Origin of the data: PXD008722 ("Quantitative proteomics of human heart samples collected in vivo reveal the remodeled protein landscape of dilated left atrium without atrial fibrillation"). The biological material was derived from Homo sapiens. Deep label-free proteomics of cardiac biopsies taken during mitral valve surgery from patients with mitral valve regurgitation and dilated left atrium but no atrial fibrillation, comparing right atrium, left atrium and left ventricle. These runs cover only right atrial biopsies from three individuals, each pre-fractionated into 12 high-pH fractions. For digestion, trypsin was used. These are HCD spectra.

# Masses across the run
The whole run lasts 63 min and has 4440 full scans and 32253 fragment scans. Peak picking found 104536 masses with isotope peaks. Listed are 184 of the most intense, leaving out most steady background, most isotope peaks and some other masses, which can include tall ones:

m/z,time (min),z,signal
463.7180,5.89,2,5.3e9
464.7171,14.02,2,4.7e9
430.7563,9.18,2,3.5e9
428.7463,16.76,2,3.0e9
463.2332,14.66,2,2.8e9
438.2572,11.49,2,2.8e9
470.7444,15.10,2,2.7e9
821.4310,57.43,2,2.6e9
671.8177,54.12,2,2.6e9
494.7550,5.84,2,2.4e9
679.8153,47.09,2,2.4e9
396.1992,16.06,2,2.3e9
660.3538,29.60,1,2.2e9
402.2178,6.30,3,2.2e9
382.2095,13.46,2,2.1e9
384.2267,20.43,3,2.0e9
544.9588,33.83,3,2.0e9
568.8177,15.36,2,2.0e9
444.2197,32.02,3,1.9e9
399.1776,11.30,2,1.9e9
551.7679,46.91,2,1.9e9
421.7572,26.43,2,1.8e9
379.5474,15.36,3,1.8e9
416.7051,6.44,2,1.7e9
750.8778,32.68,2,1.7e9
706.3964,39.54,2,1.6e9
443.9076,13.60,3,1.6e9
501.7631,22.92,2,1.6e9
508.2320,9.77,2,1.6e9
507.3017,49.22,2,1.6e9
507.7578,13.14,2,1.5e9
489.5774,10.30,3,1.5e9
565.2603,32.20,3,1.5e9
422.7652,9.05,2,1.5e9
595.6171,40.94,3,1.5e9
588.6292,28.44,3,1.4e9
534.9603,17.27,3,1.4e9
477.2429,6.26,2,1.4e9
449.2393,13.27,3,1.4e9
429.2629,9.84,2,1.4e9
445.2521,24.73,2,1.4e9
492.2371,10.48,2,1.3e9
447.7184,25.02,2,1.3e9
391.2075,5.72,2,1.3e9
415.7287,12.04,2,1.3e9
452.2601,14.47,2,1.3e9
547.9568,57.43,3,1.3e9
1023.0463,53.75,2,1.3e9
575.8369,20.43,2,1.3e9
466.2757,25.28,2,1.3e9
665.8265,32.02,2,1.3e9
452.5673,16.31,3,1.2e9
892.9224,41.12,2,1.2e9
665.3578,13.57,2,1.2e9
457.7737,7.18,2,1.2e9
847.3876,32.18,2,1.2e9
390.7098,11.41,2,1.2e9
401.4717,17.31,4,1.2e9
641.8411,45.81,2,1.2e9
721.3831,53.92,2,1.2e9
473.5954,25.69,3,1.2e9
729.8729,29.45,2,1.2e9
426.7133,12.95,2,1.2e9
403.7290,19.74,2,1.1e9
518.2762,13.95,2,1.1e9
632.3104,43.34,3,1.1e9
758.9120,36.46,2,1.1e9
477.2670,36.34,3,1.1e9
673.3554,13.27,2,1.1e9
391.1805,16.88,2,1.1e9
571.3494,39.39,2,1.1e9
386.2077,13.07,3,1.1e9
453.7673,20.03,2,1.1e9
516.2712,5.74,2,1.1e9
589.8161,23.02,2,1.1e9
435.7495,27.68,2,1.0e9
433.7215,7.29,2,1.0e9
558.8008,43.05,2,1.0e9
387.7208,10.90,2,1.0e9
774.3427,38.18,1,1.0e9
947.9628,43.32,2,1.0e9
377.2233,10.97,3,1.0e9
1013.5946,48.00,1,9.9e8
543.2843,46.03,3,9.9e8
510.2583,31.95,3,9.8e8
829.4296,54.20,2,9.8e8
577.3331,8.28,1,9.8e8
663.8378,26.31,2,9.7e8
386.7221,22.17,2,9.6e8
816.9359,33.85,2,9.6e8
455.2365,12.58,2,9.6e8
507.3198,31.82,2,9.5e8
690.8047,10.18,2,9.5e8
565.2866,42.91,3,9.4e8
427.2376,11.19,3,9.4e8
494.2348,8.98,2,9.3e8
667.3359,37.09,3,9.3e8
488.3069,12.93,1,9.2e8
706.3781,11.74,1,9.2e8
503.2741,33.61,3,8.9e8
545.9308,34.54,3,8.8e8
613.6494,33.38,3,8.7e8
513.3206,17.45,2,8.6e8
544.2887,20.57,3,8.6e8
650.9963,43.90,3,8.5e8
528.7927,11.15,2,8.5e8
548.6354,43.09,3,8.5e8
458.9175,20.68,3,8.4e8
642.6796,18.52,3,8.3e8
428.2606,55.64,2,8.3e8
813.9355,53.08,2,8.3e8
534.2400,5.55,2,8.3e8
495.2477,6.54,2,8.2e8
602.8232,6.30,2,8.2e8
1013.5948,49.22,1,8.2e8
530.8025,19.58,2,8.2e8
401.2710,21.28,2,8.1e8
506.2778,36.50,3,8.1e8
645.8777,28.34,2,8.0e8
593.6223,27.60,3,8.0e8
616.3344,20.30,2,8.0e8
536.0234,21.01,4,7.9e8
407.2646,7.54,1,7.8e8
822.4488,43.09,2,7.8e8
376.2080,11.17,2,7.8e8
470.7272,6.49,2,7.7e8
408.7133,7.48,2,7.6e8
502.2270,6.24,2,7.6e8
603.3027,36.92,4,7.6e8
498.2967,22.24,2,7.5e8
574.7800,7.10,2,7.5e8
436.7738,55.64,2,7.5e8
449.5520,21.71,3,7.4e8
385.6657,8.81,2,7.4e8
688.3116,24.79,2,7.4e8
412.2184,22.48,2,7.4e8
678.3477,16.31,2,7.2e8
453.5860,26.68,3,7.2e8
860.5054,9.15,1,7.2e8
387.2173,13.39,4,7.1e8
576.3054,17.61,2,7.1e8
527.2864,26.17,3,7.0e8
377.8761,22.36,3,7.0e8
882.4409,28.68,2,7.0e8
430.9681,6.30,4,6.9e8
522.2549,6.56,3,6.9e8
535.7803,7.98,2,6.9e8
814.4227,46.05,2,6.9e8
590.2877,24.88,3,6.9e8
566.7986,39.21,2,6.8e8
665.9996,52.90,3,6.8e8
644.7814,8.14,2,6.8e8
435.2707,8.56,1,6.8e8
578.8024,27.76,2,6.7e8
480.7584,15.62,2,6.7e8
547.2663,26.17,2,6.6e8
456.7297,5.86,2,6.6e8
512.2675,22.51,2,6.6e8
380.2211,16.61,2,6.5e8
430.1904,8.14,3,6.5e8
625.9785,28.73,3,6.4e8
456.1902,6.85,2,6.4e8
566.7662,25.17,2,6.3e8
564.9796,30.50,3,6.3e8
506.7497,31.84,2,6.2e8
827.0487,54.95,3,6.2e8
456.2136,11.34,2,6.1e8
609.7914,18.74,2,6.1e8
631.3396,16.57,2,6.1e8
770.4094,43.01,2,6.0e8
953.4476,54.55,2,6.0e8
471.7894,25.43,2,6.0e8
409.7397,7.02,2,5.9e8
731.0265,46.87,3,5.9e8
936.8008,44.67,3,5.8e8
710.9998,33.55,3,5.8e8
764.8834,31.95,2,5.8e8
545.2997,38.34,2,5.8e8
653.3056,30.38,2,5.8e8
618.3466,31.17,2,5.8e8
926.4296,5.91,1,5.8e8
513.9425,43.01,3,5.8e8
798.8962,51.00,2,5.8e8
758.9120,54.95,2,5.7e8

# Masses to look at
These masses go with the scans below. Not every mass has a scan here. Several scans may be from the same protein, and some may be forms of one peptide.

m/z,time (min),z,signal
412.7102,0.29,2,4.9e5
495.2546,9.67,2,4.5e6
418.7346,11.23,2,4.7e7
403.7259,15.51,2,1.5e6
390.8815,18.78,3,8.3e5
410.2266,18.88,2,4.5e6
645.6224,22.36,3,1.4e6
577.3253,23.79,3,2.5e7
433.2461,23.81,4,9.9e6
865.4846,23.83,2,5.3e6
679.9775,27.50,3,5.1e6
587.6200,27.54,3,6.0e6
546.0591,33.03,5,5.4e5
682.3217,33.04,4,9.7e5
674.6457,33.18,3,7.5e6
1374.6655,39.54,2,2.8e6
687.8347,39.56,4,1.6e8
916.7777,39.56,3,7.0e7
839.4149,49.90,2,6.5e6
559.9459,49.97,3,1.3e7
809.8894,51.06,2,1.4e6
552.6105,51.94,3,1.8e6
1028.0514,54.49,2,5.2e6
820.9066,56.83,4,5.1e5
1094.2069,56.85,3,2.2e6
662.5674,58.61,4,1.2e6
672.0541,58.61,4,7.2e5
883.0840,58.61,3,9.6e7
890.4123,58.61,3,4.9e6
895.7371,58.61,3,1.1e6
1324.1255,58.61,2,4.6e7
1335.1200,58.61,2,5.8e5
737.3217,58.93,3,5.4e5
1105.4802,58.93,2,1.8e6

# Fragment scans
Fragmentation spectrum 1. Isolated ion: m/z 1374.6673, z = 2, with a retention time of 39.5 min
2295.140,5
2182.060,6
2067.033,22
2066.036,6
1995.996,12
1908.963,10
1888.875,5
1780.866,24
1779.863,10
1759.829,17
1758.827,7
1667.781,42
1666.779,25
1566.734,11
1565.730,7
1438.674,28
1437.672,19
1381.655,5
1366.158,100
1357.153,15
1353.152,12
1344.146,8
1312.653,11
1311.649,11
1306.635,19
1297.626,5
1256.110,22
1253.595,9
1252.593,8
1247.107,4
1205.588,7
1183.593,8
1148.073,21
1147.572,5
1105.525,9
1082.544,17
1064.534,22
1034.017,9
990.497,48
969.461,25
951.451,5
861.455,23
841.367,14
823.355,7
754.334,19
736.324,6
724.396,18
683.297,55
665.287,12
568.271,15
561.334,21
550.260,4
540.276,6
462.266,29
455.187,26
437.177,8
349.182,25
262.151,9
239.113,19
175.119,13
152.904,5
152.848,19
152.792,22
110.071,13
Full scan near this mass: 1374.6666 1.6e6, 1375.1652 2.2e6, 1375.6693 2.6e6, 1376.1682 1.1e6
Plausible peptides:
- HTTDLDASKITQGQFDEHYVLSSR: 99%
Protein: Creatine kinase S-type, mitochondrial (CKMT2, P17540)
Assigned peaks:
immonium H: 110.07
y1: 175.12
b2: 239.11
y2: 262.15
y3: 349.18
b4-18: 437.18
b4: 455.19
y4: 462.27
a5: 540.28
b5-18: 550.26
y5: 561.33
b5: 568.27
b6-18: 665.29
b6: 683.30
y6: 724.40
b7-18: 736.32
b7: 754.33
b8-18: 823.36
b8: 841.37
y7: 861.46
b9-18: 951.45
b9: 969.46
y8: 990.50
b10-18: 1064.53
b10: 1082.54
y9: 1105.53
y20(2+): 1147.57
b11: 1183.59
y10: 1252.59
y10 M+1: 1253.60
y23-17(2+): 1297.63
b12: 1311.65
b12 M+1: 1312.65
precursor-17(2+): 1366.16
y12: 1437.67
y12 M+1: 1438.67
y13: 1565.73
y13 M+1: 1566.73
y14: 1666.78
y14 M+1: 1667.78
b16: 1758.83
y15: 1779.86
y18: 2066.04

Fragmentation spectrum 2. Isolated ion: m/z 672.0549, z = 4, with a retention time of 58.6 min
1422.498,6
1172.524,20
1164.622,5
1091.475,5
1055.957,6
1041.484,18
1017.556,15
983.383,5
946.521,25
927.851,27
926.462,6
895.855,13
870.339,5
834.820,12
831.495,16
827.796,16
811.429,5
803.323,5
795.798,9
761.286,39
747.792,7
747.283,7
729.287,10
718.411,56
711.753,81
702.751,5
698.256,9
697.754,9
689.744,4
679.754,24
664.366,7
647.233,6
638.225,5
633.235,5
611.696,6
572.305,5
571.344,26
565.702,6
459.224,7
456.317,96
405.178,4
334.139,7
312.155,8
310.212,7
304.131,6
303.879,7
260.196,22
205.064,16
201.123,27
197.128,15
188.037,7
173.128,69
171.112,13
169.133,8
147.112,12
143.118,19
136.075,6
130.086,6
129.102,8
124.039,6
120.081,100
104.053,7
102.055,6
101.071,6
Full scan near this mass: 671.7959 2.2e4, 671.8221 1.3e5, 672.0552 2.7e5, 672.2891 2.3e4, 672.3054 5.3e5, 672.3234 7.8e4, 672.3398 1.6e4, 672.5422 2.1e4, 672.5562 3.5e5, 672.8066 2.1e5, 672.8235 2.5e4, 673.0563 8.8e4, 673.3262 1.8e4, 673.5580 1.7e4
Plausible peptides:
- TVGM(ox)VAGDEESYEVFADLFDPVIK plus a calcium ion in place of two protons (+37.947 Da), site not determined: 90%
Protein: Creatine kinase S-type, mitochondrial (CKMT2, P17540)
Assigned peaks:
immonium E: 102.06
immonium M: 104.05
immonium F: 120.08
y1-18: 129.10
y1-17: 130.09
immonium Y: 136.08
internal-VA-28: 143.12
y1: 147.11
internal-PV-28: 169.13
internal-VA: 171.11
a2: 173.13
internal-PV: 197.13
b2: 201.12
internal-GM(ox): 205.06
y2: 260.20
internal-VGM(ox): 304.13
internal-PVI: 310.21
internal-DPV: 312.16
internal-FAD: 334.14
b4: 405.18
y4: 456.32
internal-FDPV: 459.22
y5: 571.34
y6: 718.41
y7: 831.50
y8: 946.52
y9: 1017.56
y18(2+): 1055.96
y19(2+): 1091.48
y10: 1164.62
b13: 1422.50

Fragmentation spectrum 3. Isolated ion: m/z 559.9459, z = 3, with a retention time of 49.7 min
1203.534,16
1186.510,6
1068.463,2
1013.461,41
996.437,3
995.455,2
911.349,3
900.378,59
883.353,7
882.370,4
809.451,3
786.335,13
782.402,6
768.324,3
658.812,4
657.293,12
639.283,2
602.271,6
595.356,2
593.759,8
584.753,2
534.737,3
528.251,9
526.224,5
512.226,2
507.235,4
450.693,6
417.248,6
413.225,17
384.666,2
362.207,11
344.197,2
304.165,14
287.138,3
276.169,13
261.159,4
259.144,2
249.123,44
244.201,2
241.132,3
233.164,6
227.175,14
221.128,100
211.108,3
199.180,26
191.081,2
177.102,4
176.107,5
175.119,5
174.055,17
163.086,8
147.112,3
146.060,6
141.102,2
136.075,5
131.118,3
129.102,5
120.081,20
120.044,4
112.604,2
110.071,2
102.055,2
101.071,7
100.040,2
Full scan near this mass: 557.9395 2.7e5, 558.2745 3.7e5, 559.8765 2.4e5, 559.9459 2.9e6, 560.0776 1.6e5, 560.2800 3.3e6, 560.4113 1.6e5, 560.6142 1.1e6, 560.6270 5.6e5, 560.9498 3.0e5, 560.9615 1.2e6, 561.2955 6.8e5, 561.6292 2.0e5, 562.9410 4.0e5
Plausible peptides:
- TFLIW(kyn)INEEDHTR: 90%
Protein: Creatine kinase S-type, mitochondrial (CKMT2, P17540)
Assigned peaks:
immonium E: 102.06
immonium H: 110.07
immonium F: 120.08
y1: 175.12
internal-LI-28: 199.18
a2: 221.13
internal-LI: 227.18
internal-FL-28: 233.16
b2: 249.12
internal-FL: 261.16
y2: 276.17
internal-IW(kyn): 304.17
b3-18: 344.20
b3: 362.21
y6-18(2+): 384.67
y3: 413.23
internal-LIW(kyn): 417.25
y7(2+): 450.69
y8(2+): 507.24
y4: 528.25
y9-17(2+): 593.76
y9(2+): 602.27
y5-18: 639.28
y5: 657.29
y10(2+): 658.81
y6-18: 768.32
y6: 786.34
y7-18: 882.37
y7-17: 883.35
y7: 900.38
y8-18: 995.46
y8-17: 996.44
y8: 1013.46
y9-17: 1186.51
y9: 1203.53

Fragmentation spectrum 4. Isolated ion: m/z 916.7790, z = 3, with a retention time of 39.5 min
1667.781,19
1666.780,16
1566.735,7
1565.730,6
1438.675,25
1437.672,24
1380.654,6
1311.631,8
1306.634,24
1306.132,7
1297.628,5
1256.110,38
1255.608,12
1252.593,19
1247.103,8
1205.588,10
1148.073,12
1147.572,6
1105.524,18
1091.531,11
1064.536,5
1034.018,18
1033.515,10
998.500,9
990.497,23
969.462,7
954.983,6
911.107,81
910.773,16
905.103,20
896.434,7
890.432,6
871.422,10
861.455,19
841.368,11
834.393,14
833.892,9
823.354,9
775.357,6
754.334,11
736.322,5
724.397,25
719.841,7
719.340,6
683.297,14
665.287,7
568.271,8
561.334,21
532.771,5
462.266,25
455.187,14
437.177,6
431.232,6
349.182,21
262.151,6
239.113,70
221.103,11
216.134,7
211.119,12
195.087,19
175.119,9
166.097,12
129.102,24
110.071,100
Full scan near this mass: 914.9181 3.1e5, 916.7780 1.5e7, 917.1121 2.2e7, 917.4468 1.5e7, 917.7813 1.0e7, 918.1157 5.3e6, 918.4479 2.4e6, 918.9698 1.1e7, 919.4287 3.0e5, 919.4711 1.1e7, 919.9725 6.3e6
Same neutral mass as scan 1, at another charge and at about the same time. Recurring here: scan 1's y7, y8, y9, y10, y12, y13, y14 and y20(2+).
Plausible peptides:
- HTTDLDASKITQGQFDEHYVLSSR: 99%
Protein: Creatine kinase S-type, mitochondrial (CKMT2, P17540)
Assigned peaks:
immonium H: 110.07
y1: 175.12
a2: 211.12
internal-SK: 216.13
b2-18: 221.10
b2: 239.11
y2: 262.15
y3: 349.18
y7(2+): 431.23
b4-18: 437.18
b4: 455.19
y4: 462.27
b10-18(2+): 532.77
y5: 561.33
b5: 568.27
b6-18: 665.29
b6: 683.30
y12(2+): 719.34
y12(2+) M+1: 719.84
y6: 724.40
b7-18: 736.32
b7: 754.33
b8-18: 823.35
y14(2+): 833.89
y14(2+) M+1: 834.39
b8: 841.37
y7: 861.46
y15(2+): 890.43
precursor-18(3+): 910.77
precursor-17(3+): 911.11
b9: 969.46
y8: 990.50
y18(2+): 1033.52
y18(2+) M+1: 1034.02
b10-18: 1064.54
y9: 1105.52
y20(2+): 1147.57
y20(2+) M+1: 1148.07
y22-17(2+): 1247.10
y10: 1252.59
y22(2+): 1255.61
y23-17(2+): 1297.63
y23(2+): 1306.13
y11: 1380.65
y12: 1437.67
y12 M+1: 1438.68
y13: 1565.73
y13 M+1: 1566.74
y14: 1666.78
y14 M+1: 1667.78

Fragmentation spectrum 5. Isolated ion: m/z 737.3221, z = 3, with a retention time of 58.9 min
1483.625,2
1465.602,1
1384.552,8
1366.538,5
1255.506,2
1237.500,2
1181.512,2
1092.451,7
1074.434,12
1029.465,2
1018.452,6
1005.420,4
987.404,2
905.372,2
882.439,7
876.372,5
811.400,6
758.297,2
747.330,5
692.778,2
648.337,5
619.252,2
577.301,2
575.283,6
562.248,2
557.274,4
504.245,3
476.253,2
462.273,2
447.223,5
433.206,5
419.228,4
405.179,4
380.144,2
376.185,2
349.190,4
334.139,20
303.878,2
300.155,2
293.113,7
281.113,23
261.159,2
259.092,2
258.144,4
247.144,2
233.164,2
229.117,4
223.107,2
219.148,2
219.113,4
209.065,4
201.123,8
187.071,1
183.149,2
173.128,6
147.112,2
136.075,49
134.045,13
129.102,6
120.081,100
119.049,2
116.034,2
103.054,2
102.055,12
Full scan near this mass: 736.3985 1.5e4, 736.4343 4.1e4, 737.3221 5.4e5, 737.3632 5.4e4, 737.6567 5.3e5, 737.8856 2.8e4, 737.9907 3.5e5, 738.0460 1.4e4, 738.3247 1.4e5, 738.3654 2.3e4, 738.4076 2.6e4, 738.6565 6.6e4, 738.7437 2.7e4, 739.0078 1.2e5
Plausible peptides:
- TVGM(ox)VAGDEESYEVFADLFD: 99%
Protein: Creatine kinase S-type, mitochondrial (CKMT2, P17540)
Assigned peaks:
immonium E: 102.06
y1-18: 116.03
immonium F: 120.08
y1: 134.05
immonium Y: 136.08
a2: 173.13
internal-AD: 187.07
b2: 201.12
internal-FA: 219.11
internal-VF-28: 219.15
internal-EV: 229.12
internal-LF-28: 233.16
internal-VF: 247.14
b3: 258.14
internal-EE: 259.09
internal-LF: 261.16
y2: 281.11
internal-YE: 293.11
internal-ADL: 300.16
internal-FAD: 334.14
y3-18: 376.19
internal-ESY: 380.14
b4: 405.18
internal-VFAD: 433.21
internal-EVFA: 447.22
a5: 476.25
b5: 504.25
b6-18: 557.27
y5-18: 562.25
b6: 575.28
b8: 747.33
b9: 876.37
b10-18: 987.40
b10: 1005.42
b11-18: 1074.43
b11: 1092.45
b12-18: 1237.50
b12: 1255.51
b13-18: 1366.54
b13: 1384.55
b14-18: 1465.60
b14: 1483.63

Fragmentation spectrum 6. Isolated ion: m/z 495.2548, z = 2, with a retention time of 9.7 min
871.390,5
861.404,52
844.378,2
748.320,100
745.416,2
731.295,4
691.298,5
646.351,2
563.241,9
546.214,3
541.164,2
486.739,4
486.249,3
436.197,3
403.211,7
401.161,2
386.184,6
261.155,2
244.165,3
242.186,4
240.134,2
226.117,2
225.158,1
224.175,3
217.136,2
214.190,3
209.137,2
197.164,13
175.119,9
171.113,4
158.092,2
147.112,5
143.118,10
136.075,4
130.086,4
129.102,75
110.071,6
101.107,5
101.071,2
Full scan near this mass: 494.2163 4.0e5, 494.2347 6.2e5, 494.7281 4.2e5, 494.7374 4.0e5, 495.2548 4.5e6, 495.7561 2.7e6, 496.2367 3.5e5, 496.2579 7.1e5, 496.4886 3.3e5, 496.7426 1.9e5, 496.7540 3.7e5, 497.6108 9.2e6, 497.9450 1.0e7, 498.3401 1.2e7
Plausible peptides:
- KIGQC(cam)PMR: 99%
Protein: Lambda-crystallin homolog (CRYL1, Q9Y2S2)
Assigned peaks:
immonium Q: 101.07
a1: 101.11
internal-IG-28: 143.12
y1-17: 158.09
internal-IG: 171.11
y1: 175.12
a2: 214.19
b2-18: 224.18
b2-17: 225.16
b2: 242.19
y3-17: 386.18
y3: 403.21
precursor-18(2+): 486.25
precursor-17(2+): 486.74
y4-17: 546.21
y4: 563.24
y5: 691.30
y6-17: 731.30
y6: 748.32
y7-17: 844.38
y7: 861.40

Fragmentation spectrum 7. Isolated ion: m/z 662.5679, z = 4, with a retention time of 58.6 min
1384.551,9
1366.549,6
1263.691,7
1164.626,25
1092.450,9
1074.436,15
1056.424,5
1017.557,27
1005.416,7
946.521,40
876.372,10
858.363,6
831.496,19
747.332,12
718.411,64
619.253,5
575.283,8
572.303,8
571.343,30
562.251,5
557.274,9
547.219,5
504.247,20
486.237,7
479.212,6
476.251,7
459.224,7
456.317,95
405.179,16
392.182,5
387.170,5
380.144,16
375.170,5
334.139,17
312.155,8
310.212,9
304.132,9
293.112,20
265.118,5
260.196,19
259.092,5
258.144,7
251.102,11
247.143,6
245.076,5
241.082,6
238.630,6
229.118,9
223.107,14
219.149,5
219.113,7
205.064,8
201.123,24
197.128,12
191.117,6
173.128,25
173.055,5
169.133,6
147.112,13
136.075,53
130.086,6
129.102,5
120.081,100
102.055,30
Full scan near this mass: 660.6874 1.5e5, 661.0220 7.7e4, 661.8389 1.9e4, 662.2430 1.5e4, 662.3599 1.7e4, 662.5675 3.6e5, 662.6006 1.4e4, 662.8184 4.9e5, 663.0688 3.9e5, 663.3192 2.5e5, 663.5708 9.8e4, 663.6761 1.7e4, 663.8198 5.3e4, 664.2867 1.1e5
Against scan 2, the neutral mass is about 37.95 Da lighter. Recurring here: scan 2's y2, y4, y5, y6, y7, y8, y9 and y10. Shifted by that mass: that scan's b13 to 1384.55.
Plausible peptides:
- TVGM(ox)VAGDEESYEVFADLFDPVIK: 99%
Protein: Creatine kinase S-type, mitochondrial (CKMT2, P17540)
Assigned peaks:
immonium E: 102.06
immonium F: 120.08
y1-18: 129.10
y1-17: 130.09
immonium Y: 136.08
y1: 147.11
internal-PV-28: 169.13
internal-GD: 173.06
a2: 173.13
internal-FA-28: 191.12
internal-PV: 197.13
b2: 201.12
internal-GM(ox): 205.06
internal-FA: 219.11
internal-VF-28: 219.15
internal-SY-28: 223.11
internal-EV: 229.12
internal-EE-18: 241.08
internal-DE: 245.08
internal-VF: 247.14
internal-SY: 251.10
b3: 258.14
internal-EE: 259.09
y2: 260.20
internal-YE-28: 265.12
internal-YE: 293.11
internal-VGM(ox): 304.13
internal-PVI: 310.21
internal-DPV: 312.16
internal-FAD: 334.14
internal-GM(ox)VA: 375.17
internal-ESY: 380.14
b4-18: 387.17
internal-YEV: 392.18
b4: 405.18
y4: 456.32
internal-FDPV: 459.22
a5: 476.25
internal-SYEV: 479.21
b5-18: 486.24
b5: 504.25
b6-18: 557.27
y5: 571.34
b6: 575.28
y6: 718.41
b8: 747.33
y7: 831.50
b9-18: 858.36
b9: 876.37
y8: 946.52
b10: 1005.42
y9: 1017.56
b11-18: 1074.44
b11: 1092.45
y10: 1164.63
y11: 1263.69
b13-18: 1366.55
b13: 1384.55

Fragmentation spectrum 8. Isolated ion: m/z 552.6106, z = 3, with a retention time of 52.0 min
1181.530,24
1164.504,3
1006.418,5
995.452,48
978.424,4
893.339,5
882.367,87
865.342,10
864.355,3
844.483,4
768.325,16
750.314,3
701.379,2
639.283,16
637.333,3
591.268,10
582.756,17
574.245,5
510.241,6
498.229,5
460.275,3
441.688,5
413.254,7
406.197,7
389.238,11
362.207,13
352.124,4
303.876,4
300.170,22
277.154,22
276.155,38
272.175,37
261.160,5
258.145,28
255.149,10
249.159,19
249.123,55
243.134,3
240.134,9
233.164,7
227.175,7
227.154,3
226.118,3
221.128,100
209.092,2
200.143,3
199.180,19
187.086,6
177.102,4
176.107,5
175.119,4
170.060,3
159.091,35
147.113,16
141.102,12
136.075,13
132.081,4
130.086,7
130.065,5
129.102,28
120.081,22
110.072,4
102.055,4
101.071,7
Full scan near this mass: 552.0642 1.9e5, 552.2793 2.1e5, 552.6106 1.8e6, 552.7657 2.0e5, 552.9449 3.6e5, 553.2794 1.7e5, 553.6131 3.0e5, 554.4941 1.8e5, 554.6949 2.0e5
Relative to scan 3, the neutral mass is about 22.01 Da lighter. Recurring here: scan 3's b2, b3 and y1. Shifted by that mass, divided by the ion's charge: that scan's y9 to 1181.53, y9(2+) to 591.27.
Plausible peptides:
- TFLIWINEED(-h2o)HTR: 70%
- TFLIWINEEDHT(-h2o)R: 20%
Protein: Creatine kinase S-type, mitochondrial (CKMT2, P17540)
Assigned peaks (first sequence):
immonium E: 102.06
immonium H: 110.07
immonium F: 120.08
immonium W: 159.09
y1: 175.12
internal-LI-28: 199.18
a2: 221.13
internal-LI: 227.18
internal-FL-28: 233.16
b2: 249.12
internal-FL: 261.16
internal-IW-28: 272.18
internal-IW: 300.17
b3: 362.21
internal-LIW: 413.25
y7(2+): 441.69
y8(2+): 498.23
y4: 510.24
y9-17(2+): 582.76
y9(2+): 591.27
y5: 639.28
y6-18: 750.31
y6: 768.33
y7-18: 864.36
y7-17: 865.34
y7: 882.37
y8-17: 978.42
y8: 995.45
y9-17: 1164.50
y9: 1181.53

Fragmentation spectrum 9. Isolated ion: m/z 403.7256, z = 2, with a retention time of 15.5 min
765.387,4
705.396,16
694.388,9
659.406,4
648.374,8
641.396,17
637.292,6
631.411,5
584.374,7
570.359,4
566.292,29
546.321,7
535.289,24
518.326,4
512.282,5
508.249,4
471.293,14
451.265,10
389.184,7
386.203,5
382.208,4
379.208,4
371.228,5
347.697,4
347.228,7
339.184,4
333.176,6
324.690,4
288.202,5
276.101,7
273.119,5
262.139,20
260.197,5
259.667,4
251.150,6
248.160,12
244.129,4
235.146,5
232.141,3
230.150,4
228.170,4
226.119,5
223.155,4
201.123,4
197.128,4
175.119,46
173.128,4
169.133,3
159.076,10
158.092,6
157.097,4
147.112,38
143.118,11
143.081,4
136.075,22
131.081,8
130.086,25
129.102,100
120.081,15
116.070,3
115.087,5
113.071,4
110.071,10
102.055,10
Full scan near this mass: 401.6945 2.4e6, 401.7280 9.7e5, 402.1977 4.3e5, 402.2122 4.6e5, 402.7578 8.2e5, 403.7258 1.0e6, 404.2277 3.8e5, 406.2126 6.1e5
Plausible peptides:
- TGIM(ox)QLK: 99%
Protein: Phosphorylase b kinase regulatory subunit alpha, skeletal muscle isoform (PHKA1, P46020)
Assigned peaks:
y1-18: 129.10
y1-17: 130.09
a2: 131.08
y1: 147.11
b2: 159.08
y2: 260.20
y5(2+): 324.69
y3-17: 371.23
internal-IM(ox)Q: 389.18
y4-64: 471.29
y4: 535.29
y5-64: 584.37
y6-64: 641.40
y5: 648.37
y6: 705.40

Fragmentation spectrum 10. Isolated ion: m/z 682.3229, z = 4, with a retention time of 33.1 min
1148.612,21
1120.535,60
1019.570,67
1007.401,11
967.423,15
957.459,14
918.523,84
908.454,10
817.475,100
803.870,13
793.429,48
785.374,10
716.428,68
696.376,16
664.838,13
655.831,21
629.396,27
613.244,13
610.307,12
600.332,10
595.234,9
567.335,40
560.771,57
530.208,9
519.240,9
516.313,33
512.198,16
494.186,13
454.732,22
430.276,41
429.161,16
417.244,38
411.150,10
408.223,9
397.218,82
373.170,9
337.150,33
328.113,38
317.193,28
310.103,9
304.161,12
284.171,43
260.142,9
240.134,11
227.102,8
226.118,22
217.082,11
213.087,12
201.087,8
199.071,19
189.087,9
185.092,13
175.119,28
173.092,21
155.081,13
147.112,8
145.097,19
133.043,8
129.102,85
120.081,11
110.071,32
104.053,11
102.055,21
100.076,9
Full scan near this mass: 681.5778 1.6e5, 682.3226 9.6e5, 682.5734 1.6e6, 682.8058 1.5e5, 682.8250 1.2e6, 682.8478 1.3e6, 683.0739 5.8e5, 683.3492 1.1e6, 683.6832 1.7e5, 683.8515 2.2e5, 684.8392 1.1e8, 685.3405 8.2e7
Plausible peptides:
- ATAEKVNQDMC(cam)MKVPDDPEHLAAR: 99%
Protein: Lambda-crystallin homolog (CRYL1, Q9Y2S2)
Assigned peaks:
immonium E: 102.06
immonium M: 104.05
immonium H: 110.07
immonium C(cam): 133.04
a2: 145.10
b2-18: 155.08
b2: 173.09
y1: 175.12
internal-PD-28: 185.09
internal-AE: 201.09
internal-PD: 213.09
b3-18: 226.12
internal-PE: 227.10
internal-MK: 260.14
y5(2+): 284.17
y3: 317.19
internal-PDD: 328.11
b4: 373.17
y7(2+): 397.22
y4: 430.28
y8(2+): 454.73
internal-C(cam)MKV: 519.24
y10(2+): 560.77
y5: 567.34
b6: 600.33
y11(2+): 610.31
y6: 696.38
y20(3+): 785.37
y7: 793.43
b14(2+): 803.87
y8: 908.45
b9: 957.46
b17(2+): 967.42
y10: 1120.54

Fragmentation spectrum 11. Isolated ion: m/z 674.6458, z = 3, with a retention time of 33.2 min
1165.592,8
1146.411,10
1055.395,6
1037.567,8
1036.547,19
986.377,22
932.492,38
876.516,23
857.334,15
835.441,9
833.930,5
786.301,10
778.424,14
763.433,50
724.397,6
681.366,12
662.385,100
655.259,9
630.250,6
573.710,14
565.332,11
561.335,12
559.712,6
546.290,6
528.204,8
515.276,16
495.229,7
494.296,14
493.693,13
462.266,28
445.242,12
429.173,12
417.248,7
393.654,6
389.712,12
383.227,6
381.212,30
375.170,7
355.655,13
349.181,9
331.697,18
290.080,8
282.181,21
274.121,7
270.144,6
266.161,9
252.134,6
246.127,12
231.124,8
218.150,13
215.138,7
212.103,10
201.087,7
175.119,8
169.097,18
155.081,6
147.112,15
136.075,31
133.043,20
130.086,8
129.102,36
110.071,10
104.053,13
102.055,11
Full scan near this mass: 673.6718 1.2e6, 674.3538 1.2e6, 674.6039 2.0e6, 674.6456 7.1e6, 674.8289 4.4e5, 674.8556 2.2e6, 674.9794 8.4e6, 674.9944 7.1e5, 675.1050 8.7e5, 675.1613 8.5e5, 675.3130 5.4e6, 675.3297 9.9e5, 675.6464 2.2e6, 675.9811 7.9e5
Plausible peptides:
- KHNN(deam)C(cam)MAEC(cam)LTPAIYAK: 55%
- KHN(deam)NC(cam)MAEC(cam)LTPAIYAK: 40%
Protein: Creatine kinase S-type, mitochondrial (CKMT2, P17540)
Assigned peaks (first sequence):
immonium E: 102.06
immonium M: 104.05
immonium H: 110.07
y1-18: 129.10
y1-17: 130.09
immonium C(cam): 133.04
immonium Y: 136.08
y1: 147.11
internal-PA: 169.10
internal-AE: 201.09
internal-LT: 215.14
y2: 218.15
internal-C(cam)L-28: 246.13
internal-TPA-18: 252.13
b2: 266.16
internal-TPA: 270.14
internal-C(cam)L: 274.12
internal-PAI: 282.18
internal-EC(cam): 290.08
y6(2+): 331.70
internal-C(cam)LT: 375.17
y3: 381.21
internal-LTPA: 383.23
b6(2+): 393.65
b7(2+): 429.17
internal-PAIY: 445.24
b8(2+): 493.69
y4: 494.30
b4: 495.23
y5: 565.33
b9(2+): 573.71
b10(2+): 630.25
b5: 655.26
y6: 662.39
y7: 763.43
b6: 786.30
b7: 857.33
y8: 876.52
b8: 986.38
y9: 1036.55
b9: 1146.41
y10: 1165.59

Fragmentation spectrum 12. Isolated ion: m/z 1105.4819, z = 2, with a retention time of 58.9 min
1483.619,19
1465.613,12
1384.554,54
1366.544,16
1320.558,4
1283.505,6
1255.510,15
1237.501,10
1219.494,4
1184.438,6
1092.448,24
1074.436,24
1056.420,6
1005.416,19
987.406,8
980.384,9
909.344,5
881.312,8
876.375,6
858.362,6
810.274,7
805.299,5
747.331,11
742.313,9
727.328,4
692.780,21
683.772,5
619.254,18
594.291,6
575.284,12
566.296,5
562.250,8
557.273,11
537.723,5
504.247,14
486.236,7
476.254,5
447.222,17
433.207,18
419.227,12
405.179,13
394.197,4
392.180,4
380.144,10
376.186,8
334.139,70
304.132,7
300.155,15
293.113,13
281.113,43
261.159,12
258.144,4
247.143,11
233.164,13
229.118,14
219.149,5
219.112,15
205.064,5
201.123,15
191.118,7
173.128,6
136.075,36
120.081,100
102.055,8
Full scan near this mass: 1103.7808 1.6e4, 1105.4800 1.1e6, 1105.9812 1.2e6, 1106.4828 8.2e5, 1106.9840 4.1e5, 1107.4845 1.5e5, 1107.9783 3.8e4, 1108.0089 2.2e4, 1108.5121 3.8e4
The same neutral mass as scan 5, at another charge and at about the same time. Recurring here: scan 5's b8, b9, b10, b11, b12, b13, b14 and y2.
Plausible peptides:
- TVGM(ox)VAGDEESYEVFADLFD: 99%
Protein: Creatine kinase S-type, mitochondrial (CKMT2, P17540)
Assigned peaks:
immonium E: 102.06
immonium F: 120.08
immonium Y: 136.08
a2: 173.13
internal-FA-28: 191.12
b2: 201.12
internal-GM(ox): 205.06
internal-FA: 219.11
internal-VF-28: 219.15
internal-EV: 229.12
internal-LF-28: 233.16
internal-VF: 247.14
b3: 258.14
internal-LF: 261.16
y2: 281.11
internal-YE: 293.11
internal-ADL: 300.16
internal-VGM(ox): 304.13
internal-FAD: 334.14
y3-18: 376.19
internal-ESY: 380.14
internal-YEV: 392.18
y3: 394.20
b4: 405.18
internal-VFAD: 433.21
internal-EVFA: 447.22
a5: 476.25
b5-18: 486.24
b5: 504.25
b6-18: 557.27
y5-18: 562.25
b6: 575.28
y6: 727.33
b8: 747.33
b9-18: 858.36
b9: 876.38
b10-18: 987.41
b10: 1005.42
b11-18: 1074.44
b11: 1092.45
b12-18: 1237.50
b12: 1255.51
b13-64: 1320.56
b13-18: 1366.54
b13: 1384.55
b14-18: 1465.61
b14: 1483.62

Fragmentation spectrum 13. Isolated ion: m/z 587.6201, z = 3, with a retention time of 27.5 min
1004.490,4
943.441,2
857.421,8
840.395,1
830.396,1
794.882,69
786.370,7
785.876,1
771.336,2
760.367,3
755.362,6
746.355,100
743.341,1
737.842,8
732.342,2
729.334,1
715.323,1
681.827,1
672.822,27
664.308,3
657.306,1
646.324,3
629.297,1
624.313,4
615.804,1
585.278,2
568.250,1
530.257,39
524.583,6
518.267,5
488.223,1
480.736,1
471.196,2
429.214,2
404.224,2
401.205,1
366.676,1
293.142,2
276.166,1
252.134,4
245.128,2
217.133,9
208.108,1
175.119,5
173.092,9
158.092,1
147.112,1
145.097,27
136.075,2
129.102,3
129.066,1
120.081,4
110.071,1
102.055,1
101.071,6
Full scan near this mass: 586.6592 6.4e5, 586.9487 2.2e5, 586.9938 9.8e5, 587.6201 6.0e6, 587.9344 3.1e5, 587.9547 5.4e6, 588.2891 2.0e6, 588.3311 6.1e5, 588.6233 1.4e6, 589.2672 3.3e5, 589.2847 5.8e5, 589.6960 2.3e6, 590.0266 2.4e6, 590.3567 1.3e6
Plausible peptides: no peptide assigned

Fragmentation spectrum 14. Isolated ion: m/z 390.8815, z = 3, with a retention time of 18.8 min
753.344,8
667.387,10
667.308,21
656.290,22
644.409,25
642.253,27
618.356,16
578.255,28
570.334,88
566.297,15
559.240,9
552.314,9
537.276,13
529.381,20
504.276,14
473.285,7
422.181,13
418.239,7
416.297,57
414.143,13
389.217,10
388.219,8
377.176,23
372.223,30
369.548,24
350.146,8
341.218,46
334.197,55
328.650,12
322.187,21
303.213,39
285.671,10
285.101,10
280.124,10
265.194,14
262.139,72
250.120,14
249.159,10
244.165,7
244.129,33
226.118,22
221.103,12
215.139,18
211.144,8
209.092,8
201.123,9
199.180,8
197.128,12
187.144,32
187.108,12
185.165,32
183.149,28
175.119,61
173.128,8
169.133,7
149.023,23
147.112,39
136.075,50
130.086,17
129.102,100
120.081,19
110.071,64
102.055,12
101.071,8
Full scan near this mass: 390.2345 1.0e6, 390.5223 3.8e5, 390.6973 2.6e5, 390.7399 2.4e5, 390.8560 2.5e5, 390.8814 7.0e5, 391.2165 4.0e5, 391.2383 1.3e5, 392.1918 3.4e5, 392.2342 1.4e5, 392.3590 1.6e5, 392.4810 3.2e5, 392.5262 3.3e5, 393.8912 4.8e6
Plausible peptides:
- HM(ox)EIDIIKR: 99%
Protein: Vacuolar protein sorting-associated protein 26B (VPS26B, Q4G0F5)
Assigned peaks:
immonium E: 102.06
immonium H: 110.07
y1: 175.12
b2-64: 221.10
y4(2+): 265.19
b2: 285.10
y2: 303.21
b3-64: 350.15
precursor-64(3+): 369.55
b3: 414.14
y3: 416.30
y4: 529.38
b5-64: 578.26
b5: 642.25
y5: 644.41

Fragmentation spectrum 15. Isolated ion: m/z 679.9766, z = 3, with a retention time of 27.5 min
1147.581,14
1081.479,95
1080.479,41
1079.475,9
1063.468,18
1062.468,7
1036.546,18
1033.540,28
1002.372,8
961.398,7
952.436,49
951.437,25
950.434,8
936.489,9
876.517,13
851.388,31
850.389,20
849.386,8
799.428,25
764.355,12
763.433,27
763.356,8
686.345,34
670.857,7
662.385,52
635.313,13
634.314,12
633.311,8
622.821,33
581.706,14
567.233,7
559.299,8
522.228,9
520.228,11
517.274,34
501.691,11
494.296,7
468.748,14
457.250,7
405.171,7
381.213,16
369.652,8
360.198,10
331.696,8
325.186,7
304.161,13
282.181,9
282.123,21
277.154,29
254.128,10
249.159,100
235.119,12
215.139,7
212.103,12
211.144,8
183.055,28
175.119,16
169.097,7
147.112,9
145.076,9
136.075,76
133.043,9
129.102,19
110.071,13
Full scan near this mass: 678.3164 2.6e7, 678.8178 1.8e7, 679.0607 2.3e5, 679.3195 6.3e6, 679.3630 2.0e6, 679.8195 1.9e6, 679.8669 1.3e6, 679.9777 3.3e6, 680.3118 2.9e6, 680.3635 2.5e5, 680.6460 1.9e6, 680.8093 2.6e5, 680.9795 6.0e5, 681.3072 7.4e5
Plausible peptides:
- KHNN(deam)C(cam)M(ox)AEC(cam)LTPAIYAK: 45%
- KHN(deam)NC(cam)M(ox)AEC(cam)LTPAIYAK: 40%
Protein: Creatine kinase S-type, mitochondrial (CKMT2, P17540)
Assigned peaks (first sequence):
immonium H: 110.07
y1-18: 129.10
immonium C(cam): 133.04
immonium Y: 136.08
y1: 147.11
internal-PAI: 282.18
y6(2+): 331.70
y3: 381.21
y4: 494.30
b8(2+): 501.69
b9(2+): 581.71
y6: 662.39
y7: 763.43
y8: 876.52
b8: 1002.37
y9: 1036.55
y10-18: 1147.58

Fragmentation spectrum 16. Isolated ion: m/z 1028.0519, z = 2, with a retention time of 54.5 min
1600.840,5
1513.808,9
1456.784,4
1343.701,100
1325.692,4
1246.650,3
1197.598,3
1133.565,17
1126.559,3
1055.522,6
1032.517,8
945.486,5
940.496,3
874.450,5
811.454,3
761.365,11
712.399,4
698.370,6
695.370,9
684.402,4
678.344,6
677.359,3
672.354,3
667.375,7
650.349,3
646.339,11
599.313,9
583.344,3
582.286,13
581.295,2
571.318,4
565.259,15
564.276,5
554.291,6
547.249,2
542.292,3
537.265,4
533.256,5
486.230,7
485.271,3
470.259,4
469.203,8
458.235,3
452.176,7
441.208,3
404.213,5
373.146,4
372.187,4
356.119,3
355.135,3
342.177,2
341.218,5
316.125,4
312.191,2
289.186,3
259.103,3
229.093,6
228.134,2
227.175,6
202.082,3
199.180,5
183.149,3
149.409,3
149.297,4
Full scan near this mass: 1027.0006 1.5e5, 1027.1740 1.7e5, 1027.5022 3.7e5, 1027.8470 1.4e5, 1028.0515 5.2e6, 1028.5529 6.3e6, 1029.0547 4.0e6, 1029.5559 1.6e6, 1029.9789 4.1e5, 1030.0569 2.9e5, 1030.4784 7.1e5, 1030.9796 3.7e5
Plausible peptides:
- ILNNSGLPITSAIDLEDAAK: 99%
Protein: Succinate--CoA ligase [GDP-forming] subunit beta, mitochondrial (SUCLG2, Q96I99)
Assigned peaks:
a2: 199.18
internal-NS: 202.08
b2: 227.18
internal-LN: 228.13
internal-NN: 229.09
internal-NSG: 259.10
y3: 289.19
internal-PIT: 312.19
internal-NNS: 316.13
b3: 341.22
internal-LNN: 342.18
internal-NSGL: 372.19
internal-NNSG: 373.15
y4: 404.21
internal-PITSA: 470.26
y5: 533.26
b5: 542.29
a6: 571.32
b6-17: 582.29
internal-PITSAI: 583.34
b6: 599.31
y6: 646.34
y13(2+): 672.35
a7: 684.40
b7-17: 695.37
b7: 712.40
y7: 761.37
y8: 874.45
y9: 945.49
y10: 1032.52
y11: 1133.57
y12: 1246.65
y13-18: 1325.69
y13: 1343.70
y14: 1456.78
y15: 1513.81
y16: 1600.84

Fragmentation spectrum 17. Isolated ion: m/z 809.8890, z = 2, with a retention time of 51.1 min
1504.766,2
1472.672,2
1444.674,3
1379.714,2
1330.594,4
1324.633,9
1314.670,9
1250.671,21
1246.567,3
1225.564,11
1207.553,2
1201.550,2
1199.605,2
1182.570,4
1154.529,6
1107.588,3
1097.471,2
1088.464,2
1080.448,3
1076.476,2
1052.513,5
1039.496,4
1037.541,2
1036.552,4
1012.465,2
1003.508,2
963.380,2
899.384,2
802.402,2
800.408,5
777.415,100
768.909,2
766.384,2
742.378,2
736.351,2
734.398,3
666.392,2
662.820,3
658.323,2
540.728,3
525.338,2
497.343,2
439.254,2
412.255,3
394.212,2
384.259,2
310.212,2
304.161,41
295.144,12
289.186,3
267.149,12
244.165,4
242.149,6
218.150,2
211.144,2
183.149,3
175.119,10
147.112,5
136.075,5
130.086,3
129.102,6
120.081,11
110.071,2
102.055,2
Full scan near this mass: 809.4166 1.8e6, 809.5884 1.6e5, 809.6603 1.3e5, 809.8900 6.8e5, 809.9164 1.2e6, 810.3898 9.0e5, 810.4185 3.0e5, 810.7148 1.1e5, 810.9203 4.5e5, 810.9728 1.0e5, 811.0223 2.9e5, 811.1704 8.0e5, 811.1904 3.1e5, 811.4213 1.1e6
Plausible peptides:
- FFVADTANEALEAAK with a sodium ion in place of a proton (+21.982 Da); the site is not settled: 90%
Protein: Succinate--CoA ligase [GDP-forming] subunit beta, mitochondrial (SUCLG2, Q96I99)
Assigned peaks:
immonium E: 102.06
immonium F: 120.08
y1-18: 129.10
y1-17: 130.09
y1: 147.11
y2: 218.15
a2: 267.15
y3: 289.19
b2: 295.14
b3: 394.21
y13(2+): 662.82
y14(2+): 736.35
y10: 1039.50
b10: 1088.46
y11: 1154.53
b11: 1201.55
y12-18: 1207.55
y12: 1225.56
y13: 1324.63
b12: 1330.59
a14: 1444.67
b14: 1472.67

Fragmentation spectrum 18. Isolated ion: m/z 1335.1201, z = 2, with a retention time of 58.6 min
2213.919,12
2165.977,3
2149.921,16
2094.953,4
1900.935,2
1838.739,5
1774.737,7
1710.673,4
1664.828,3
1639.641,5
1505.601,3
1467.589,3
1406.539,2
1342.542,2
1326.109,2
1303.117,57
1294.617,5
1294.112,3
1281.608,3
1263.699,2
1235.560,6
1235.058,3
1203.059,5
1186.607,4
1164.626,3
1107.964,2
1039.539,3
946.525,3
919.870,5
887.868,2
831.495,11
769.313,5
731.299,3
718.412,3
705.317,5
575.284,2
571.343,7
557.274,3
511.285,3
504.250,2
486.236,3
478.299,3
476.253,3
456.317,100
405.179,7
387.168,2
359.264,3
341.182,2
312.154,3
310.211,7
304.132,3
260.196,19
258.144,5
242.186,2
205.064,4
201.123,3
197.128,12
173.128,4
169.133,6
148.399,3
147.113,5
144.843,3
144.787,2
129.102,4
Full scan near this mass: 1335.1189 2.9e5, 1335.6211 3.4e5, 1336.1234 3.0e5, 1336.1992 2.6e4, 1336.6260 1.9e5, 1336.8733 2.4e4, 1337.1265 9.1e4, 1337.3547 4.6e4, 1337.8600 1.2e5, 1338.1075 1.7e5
Against scan 7, this peptide measures about 21.98 Da heavier. Recurring here: that scan's y2, y4, y5, y6, y7, y8, y10 and y11. Moved by the same mass: scan 7's b13 to 1406.54.
Plausible peptides:
- TVGM(ox)VAGDEESYEVFADLFDPVIK plus a sodium ion in place of a proton (+21.982 Da), site not determined: 90%
Protein: Creatine kinase S-type, mitochondrial (CKMT2, P17540)
Assigned peaks:
y1-18: 129.10
y1: 147.11
internal-PV-28: 169.13
a2: 173.13
internal-PV: 197.13
b2: 201.12
internal-GM(ox): 205.06
y2-18: 242.19
b3: 258.14
y2: 260.20
internal-VGM(ox): 304.13
internal-PVI: 310.21
internal-DPV: 312.15
b4-64: 341.18
y3: 359.26
b4-18: 387.17
b4: 405.18
y4: 456.32
a5: 476.25
b5-18: 486.24
b5: 504.25
b6-64: 511.29
b6-18: 557.27
y5: 571.34
b6: 575.28
y6: 718.41
y7: 831.50
y8: 946.53
y10: 1164.63
y22-64(2+): 1203.06
y22(2+): 1235.06
y22(2+) M+1: 1235.56
y11: 1263.70
precursor-64(2+): 1303.12
precursor-18(2+): 1326.11
b13-64: 1342.54
b13: 1406.54
b14: 1505.60
y14: 1664.83
b17-64: 1774.74
b17: 1838.74
y18: 2094.95
b20-64: 2149.92
y19: 2165.98
b20: 2213.92

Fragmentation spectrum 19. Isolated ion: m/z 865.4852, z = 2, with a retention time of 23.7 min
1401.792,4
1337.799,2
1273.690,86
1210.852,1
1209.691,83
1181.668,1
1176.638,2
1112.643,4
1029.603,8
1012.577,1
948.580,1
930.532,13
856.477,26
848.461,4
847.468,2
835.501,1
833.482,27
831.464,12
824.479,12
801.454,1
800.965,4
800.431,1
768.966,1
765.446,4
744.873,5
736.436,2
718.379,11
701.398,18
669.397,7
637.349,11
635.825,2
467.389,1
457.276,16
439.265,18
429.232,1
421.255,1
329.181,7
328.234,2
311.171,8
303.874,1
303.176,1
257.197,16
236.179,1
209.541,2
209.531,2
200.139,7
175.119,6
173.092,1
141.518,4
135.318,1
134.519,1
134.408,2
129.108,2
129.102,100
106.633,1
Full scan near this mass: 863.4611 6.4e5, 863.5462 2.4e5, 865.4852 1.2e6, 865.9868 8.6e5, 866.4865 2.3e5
Plausible peptides:
- EAKKPM(ox)VVLGSSALQR: 99%
Protein: NADH-ubiquinone oxidoreductase 75 kDa subunit, mitochondrial (NDUFS1, P28331)
Assigned peaks:
a2: 173.09
y1: 175.12
internal-AK: 200.14
internal-KK: 257.20
y2: 303.18
b3-18: 311.17
internal-AKK: 328.23
b3: 329.18
b4-18: 439.27
b4: 457.28
y12(2+): 637.35
y13-64(2+): 669.40
y13(2+): 701.40
y7: 718.38
b7-64: 736.44
y14(2+): 765.45
y15-64(2+): 768.97
b7: 800.43
y15(2+): 800.97
y8: 831.46
precursor-64(2+): 833.48
b8-64: 835.50
precursor-18(2+): 856.48
y9: 930.53
b9-64: 948.58
b9: 1012.58
y10: 1029.60
y11-64: 1112.64
y11: 1176.64
y12-64: 1209.69
y12: 1273.69
y13: 1401.79

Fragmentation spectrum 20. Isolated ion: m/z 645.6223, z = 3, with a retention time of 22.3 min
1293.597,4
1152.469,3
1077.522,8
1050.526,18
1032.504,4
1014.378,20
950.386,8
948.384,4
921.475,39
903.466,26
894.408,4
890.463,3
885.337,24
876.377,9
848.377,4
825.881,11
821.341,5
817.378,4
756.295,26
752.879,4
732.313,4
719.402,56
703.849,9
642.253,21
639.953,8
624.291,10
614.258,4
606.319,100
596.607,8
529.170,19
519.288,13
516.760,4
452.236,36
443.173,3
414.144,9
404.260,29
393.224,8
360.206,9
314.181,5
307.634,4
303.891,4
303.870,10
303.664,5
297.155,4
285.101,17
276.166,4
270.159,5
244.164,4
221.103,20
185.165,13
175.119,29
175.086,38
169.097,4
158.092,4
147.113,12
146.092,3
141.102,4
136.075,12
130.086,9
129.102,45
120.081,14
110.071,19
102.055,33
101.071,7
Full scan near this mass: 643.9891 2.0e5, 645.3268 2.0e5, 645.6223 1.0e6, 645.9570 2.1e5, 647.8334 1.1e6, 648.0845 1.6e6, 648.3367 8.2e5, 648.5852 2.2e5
Plausible peptides:
- M(ox)HEDINEEW(ox)ISDKTR: 90%
Protein: NADH-ubiquinone oxidoreductase 75 kDa subunit, mitochondrial (NDUFS1, P28331)
Assigned peaks:
immonium E: 102.06
immonium H: 110.07
y1-17: 158.09
y1: 175.12
b2-64: 221.10
y2: 276.17
b2: 285.10
y5(2+): 303.66
y6(2+): 360.21
y3: 404.26
b3: 414.14
b7(2+): 443.17
y7-18(2+): 452.24
y8-18(2+): 516.76
y4: 519.29
b4: 529.17
y14(3+): 596.61
y5: 606.32
a5: 614.26
precursor-64(3+): 624.29
b5: 642.25
y11(2+): 703.85
y6: 719.40
b6: 756.30
b13-18(2+): 821.34
y13(2+): 825.88
b7: 885.34
y14(2+): 894.41
y7-18: 903.47
y7: 921.48
b8-64: 950.39
b8: 1014.38
y8-18: 1032.50
y8: 1050.53
y10: 1293.60

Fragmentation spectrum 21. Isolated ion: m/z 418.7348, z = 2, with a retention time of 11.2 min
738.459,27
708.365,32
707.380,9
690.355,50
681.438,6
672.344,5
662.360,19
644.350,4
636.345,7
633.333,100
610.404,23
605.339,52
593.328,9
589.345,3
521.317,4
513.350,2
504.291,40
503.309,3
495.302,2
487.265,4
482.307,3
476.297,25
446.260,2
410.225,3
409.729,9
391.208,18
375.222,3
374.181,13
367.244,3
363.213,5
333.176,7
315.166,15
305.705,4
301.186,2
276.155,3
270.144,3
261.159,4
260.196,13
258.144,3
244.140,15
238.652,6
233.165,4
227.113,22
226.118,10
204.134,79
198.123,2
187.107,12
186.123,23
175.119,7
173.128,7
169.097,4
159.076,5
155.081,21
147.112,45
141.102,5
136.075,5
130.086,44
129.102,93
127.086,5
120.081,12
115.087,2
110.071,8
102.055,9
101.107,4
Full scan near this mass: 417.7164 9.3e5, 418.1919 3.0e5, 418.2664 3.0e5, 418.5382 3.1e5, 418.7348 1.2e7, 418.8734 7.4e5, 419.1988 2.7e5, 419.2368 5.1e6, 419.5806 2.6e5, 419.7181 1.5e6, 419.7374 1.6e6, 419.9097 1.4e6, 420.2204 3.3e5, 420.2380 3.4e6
Plausible peptides:
- SRFLEGK: 99%
Protein: NADH-ubiquinone oxidoreductase 75 kDa subunit, mitochondrial (NDUFS1, P28331)
Assigned peaks:
immonium K: 101.11
immonium E: 102.06
immonium F: 120.08
y1-18: 129.10
y1-17: 130.09
y1: 147.11
y2-18: 186.12
y2-17: 187.11
y2: 204.13
b2-17: 227.11
internal-FL-28: 233.17
b2: 244.14
internal-FL: 261.16
y3-18: 315.17
y3: 333.18
a3: 363.21
b3-17: 374.18
b3: 391.21
precursor-18(2+): 409.73
precursor-17(2+): 410.23
y4: 446.26
a4: 476.30
b4-17: 487.27
b4: 504.29
y5: 593.33
a5: 605.34
b5: 633.33
a6: 662.36
b6-18: 672.34
b6: 690.36

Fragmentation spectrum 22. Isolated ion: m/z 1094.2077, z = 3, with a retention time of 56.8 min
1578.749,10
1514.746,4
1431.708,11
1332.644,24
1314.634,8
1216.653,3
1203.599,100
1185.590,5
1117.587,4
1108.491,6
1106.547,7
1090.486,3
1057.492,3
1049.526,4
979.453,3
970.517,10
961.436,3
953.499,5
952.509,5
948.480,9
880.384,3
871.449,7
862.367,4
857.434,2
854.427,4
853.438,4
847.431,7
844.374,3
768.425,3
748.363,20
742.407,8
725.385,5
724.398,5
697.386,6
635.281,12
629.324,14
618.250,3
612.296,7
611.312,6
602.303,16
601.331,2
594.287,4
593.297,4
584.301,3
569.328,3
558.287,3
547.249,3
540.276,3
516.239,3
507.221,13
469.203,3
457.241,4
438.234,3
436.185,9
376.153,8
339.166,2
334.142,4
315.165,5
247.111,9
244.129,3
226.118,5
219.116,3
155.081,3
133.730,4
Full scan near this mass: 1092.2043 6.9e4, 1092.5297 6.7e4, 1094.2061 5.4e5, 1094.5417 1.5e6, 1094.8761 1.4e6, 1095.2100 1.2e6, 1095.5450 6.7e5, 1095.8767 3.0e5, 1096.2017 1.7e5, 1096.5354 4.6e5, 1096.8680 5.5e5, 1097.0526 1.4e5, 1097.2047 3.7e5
Plausible peptides:
- ATAASNLIEVFVDGQSVM(ox)VEPGTTVLQAC(cam)EK: 99%
Protein: NADH-ubiquinone oxidoreductase 75 kDa subunit, mitochondrial (NDUFS1, P28331)
Assigned peaks:
b2-18: 155.08
internal-VM(ox)-28: 219.12
b3-18: 226.12
b3: 244.13
internal-VM(ox): 247.11
b4: 315.17
internal-SVM(ox): 334.14
internal-M(ox)VE: 376.15
y3: 436.19
y4: 507.22
b6: 516.24
internal-PGTTVL: 569.33
y11-18(2+): 593.30
a7: 601.33
y11(2+): 602.30
b7-18: 611.31
b7-17: 612.30
y5-17: 618.25
b7: 629.32
y5: 635.28
b8-18: 724.40
b8-17: 725.39
b8: 742.41
y6: 748.36
y7: 847.43
b9-18: 853.44
b9-17: 854.43
b9: 871.45
y8: 948.48
b10-18: 952.51
b10-17: 953.50
b10: 970.52
y9: 1049.53
y10: 1106.55
b11: 1117.59
y11-18: 1185.59
y11: 1203.60
b12: 1216.65
y12: 1332.64
y13: 1431.71
y14-64: 1514.75
y14: 1578.75

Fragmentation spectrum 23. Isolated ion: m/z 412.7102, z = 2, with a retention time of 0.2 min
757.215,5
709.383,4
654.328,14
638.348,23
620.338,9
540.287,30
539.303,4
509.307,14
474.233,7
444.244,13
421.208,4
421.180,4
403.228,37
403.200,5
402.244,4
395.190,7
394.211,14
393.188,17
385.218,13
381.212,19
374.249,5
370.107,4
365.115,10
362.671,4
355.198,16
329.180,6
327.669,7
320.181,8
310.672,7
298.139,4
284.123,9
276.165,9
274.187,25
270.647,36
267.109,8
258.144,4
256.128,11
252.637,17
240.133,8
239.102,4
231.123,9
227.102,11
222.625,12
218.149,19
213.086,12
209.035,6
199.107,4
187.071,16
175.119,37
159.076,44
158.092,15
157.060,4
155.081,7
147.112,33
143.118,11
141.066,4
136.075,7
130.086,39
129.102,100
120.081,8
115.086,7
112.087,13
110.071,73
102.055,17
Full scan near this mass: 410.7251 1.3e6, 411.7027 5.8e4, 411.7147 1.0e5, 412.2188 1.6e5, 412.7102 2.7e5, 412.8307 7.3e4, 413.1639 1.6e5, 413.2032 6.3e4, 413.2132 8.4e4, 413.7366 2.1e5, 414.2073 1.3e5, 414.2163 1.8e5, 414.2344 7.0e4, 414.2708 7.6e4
Plausible peptides:
- DAEKYAK: 99%
Protein: Heat shock protein 75 kDa, mitochondrial (TRAP1, Q12931)
Assigned peaks:
immonium E: 102.06
y1-18: 129.10
y1-17: 130.09
immonium Y: 136.08
y1: 147.11
a2: 159.08
b2: 187.07
y2: 218.15
y5-18(2+): 310.67
internal-AEK: 329.18
y6(2+): 355.20
y3: 381.21
internal-EKY-18: 403.20
internal-EKY: 421.21
y4: 509.31
y5-18: 620.34
y5: 638.35
y6: 709.38

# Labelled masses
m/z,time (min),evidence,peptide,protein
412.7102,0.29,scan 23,DAEKYAK,TRAP1
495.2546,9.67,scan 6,KIGQC(cam)PMR,CRYL1
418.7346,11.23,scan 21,SRFLEGK,NDUFS1
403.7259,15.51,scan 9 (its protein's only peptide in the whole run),TGIM(ox)QLK,PHKA1 (rests on one peptide)
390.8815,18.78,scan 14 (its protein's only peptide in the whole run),HM(ox)EIDIIKR,VPS26B (rests on one peptide)
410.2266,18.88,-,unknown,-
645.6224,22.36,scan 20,M(ox)HEDINEEW(ox)ISDKTR,NDUFS1
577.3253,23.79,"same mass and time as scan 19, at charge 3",EAKKPM(ox)VVLGSSALQR,NDUFS1
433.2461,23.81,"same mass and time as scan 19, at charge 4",EAKKPM(ox)VVLGSSALQR,NDUFS1
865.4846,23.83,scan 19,EAKKPM(ox)VVLGSSALQR,NDUFS1
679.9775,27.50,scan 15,KHNN(deam)C(cam)M(ox)AEC(cam)LTPAIYAK (site uncertain),CKMT2
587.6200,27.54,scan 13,unknown,-
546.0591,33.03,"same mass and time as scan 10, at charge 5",ATAEKVNQDMC(cam)MKVPDDPEHLAAR,CRYL1
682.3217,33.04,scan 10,ATAEKVNQDMC(cam)MKVPDDPEHLAAR,CRYL1
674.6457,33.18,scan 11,KHNN(deam)C(cam)MAEC(cam)LTPAIYAK (site uncertain),CKMT2
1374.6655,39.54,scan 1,HTTDLDASKITQGQFDEHYVLSSR,CKMT2
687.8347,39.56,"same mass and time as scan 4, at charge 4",HTTDLDASKITQGQFDEHYVLSSR,CKMT2
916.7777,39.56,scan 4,HTTDLDASKITQGQFDEHYVLSSR,CKMT2
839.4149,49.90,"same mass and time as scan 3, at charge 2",TFLIW(kyn)INEEDHTR,CKMT2
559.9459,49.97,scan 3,TFLIW(kyn)INEEDHTR,CKMT2
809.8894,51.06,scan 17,FFVADTANEALEAAK + a sodium ion in place of a proton (+21.982 Da) (site open),SUCLG2
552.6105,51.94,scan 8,TFLIWINEED(-h2o)HTR (site uncertain),CKMT2
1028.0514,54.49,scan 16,ILNNSGLPITSAIDLEDAAK,SUCLG2
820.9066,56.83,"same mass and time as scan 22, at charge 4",ATAASNLIEVFVDGQSVM(ox)VEPGTTVLQAC(cam)EK,NDUFS1
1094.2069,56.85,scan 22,ATAASNLIEVFVDGQSVM(ox)VEPGTTVLQAC(cam)EK,NDUFS1
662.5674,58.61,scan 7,TVGM(ox)VAGDEESYEVFADLFDPVIK,CKMT2
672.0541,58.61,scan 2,"TVGM(ox)VAGDEESYEVFADLFDPVIK and a calcium ion in place of two protons (+37.947 Da), position not fixed by the fragments",CKMT2
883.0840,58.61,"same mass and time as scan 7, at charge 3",TVGM(ox)VAGDEESYEVFADLFDPVIK,CKMT2
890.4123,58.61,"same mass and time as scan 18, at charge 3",TVGM(ox)VAGDEESYEVFADLFDPVIK with a sodium ion in place of a proton (+21.982 Da); the site is not settled,CKMT2
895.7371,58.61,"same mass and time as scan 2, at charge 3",TVGM(ox)VAGDEESYEVFADLFDPVIK + a calcium ion in place of two protons (+37.947 Da) (site open),CKMT2
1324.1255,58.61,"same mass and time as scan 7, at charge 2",TVGM(ox)VAGDEESYEVFADLFDPVIK,CKMT2
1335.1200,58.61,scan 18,"TVGM(ox)VAGDEESYEVFADLFDPVIK, carrying a sodium ion in place of a proton (+21.982 Da) at an undetermined site",CKMT2
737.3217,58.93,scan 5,TVGM(ox)VAGDEESYEVFADLFD,CKMT2
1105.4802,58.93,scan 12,TVGM(ox)VAGDEESYEVFADLFD,CKMT2

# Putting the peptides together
- Scans 1, 2, 3, 4, 5, 7, 8, 11, 12, 15 and 18: 5 peptides of Creatine kinase S-type, mitochondrial (CKMT2, P17540). These scans cover residues 59-75, 105-128, 141-164 and 258-270 of its 419 residues.
- Scans 6 and 10: 2 peptides of Lambda-crystallin homolog (CRYL1, Q9Y2S2). These scans cover residues 178-185 and 275-298 of its 319 residues.
- Scans 16 and 17: 2 peptides of Succinate--CoA ligase [GDP-forming] subunit beta, mitochondrial (SUCLG2, Q96I99). These scans cover residues 59-73 and 404-423 of its 432 residues.
- Scans 19, 20, 21 and 22: 4 peptides of NADH-ubiquinone oxidoreductase 75 kDa subunit, mitochondrial (NDUFS1, P28331). These scans cover residues 25-55, 151-157, 277-291 and 468-483 of its 727 residues.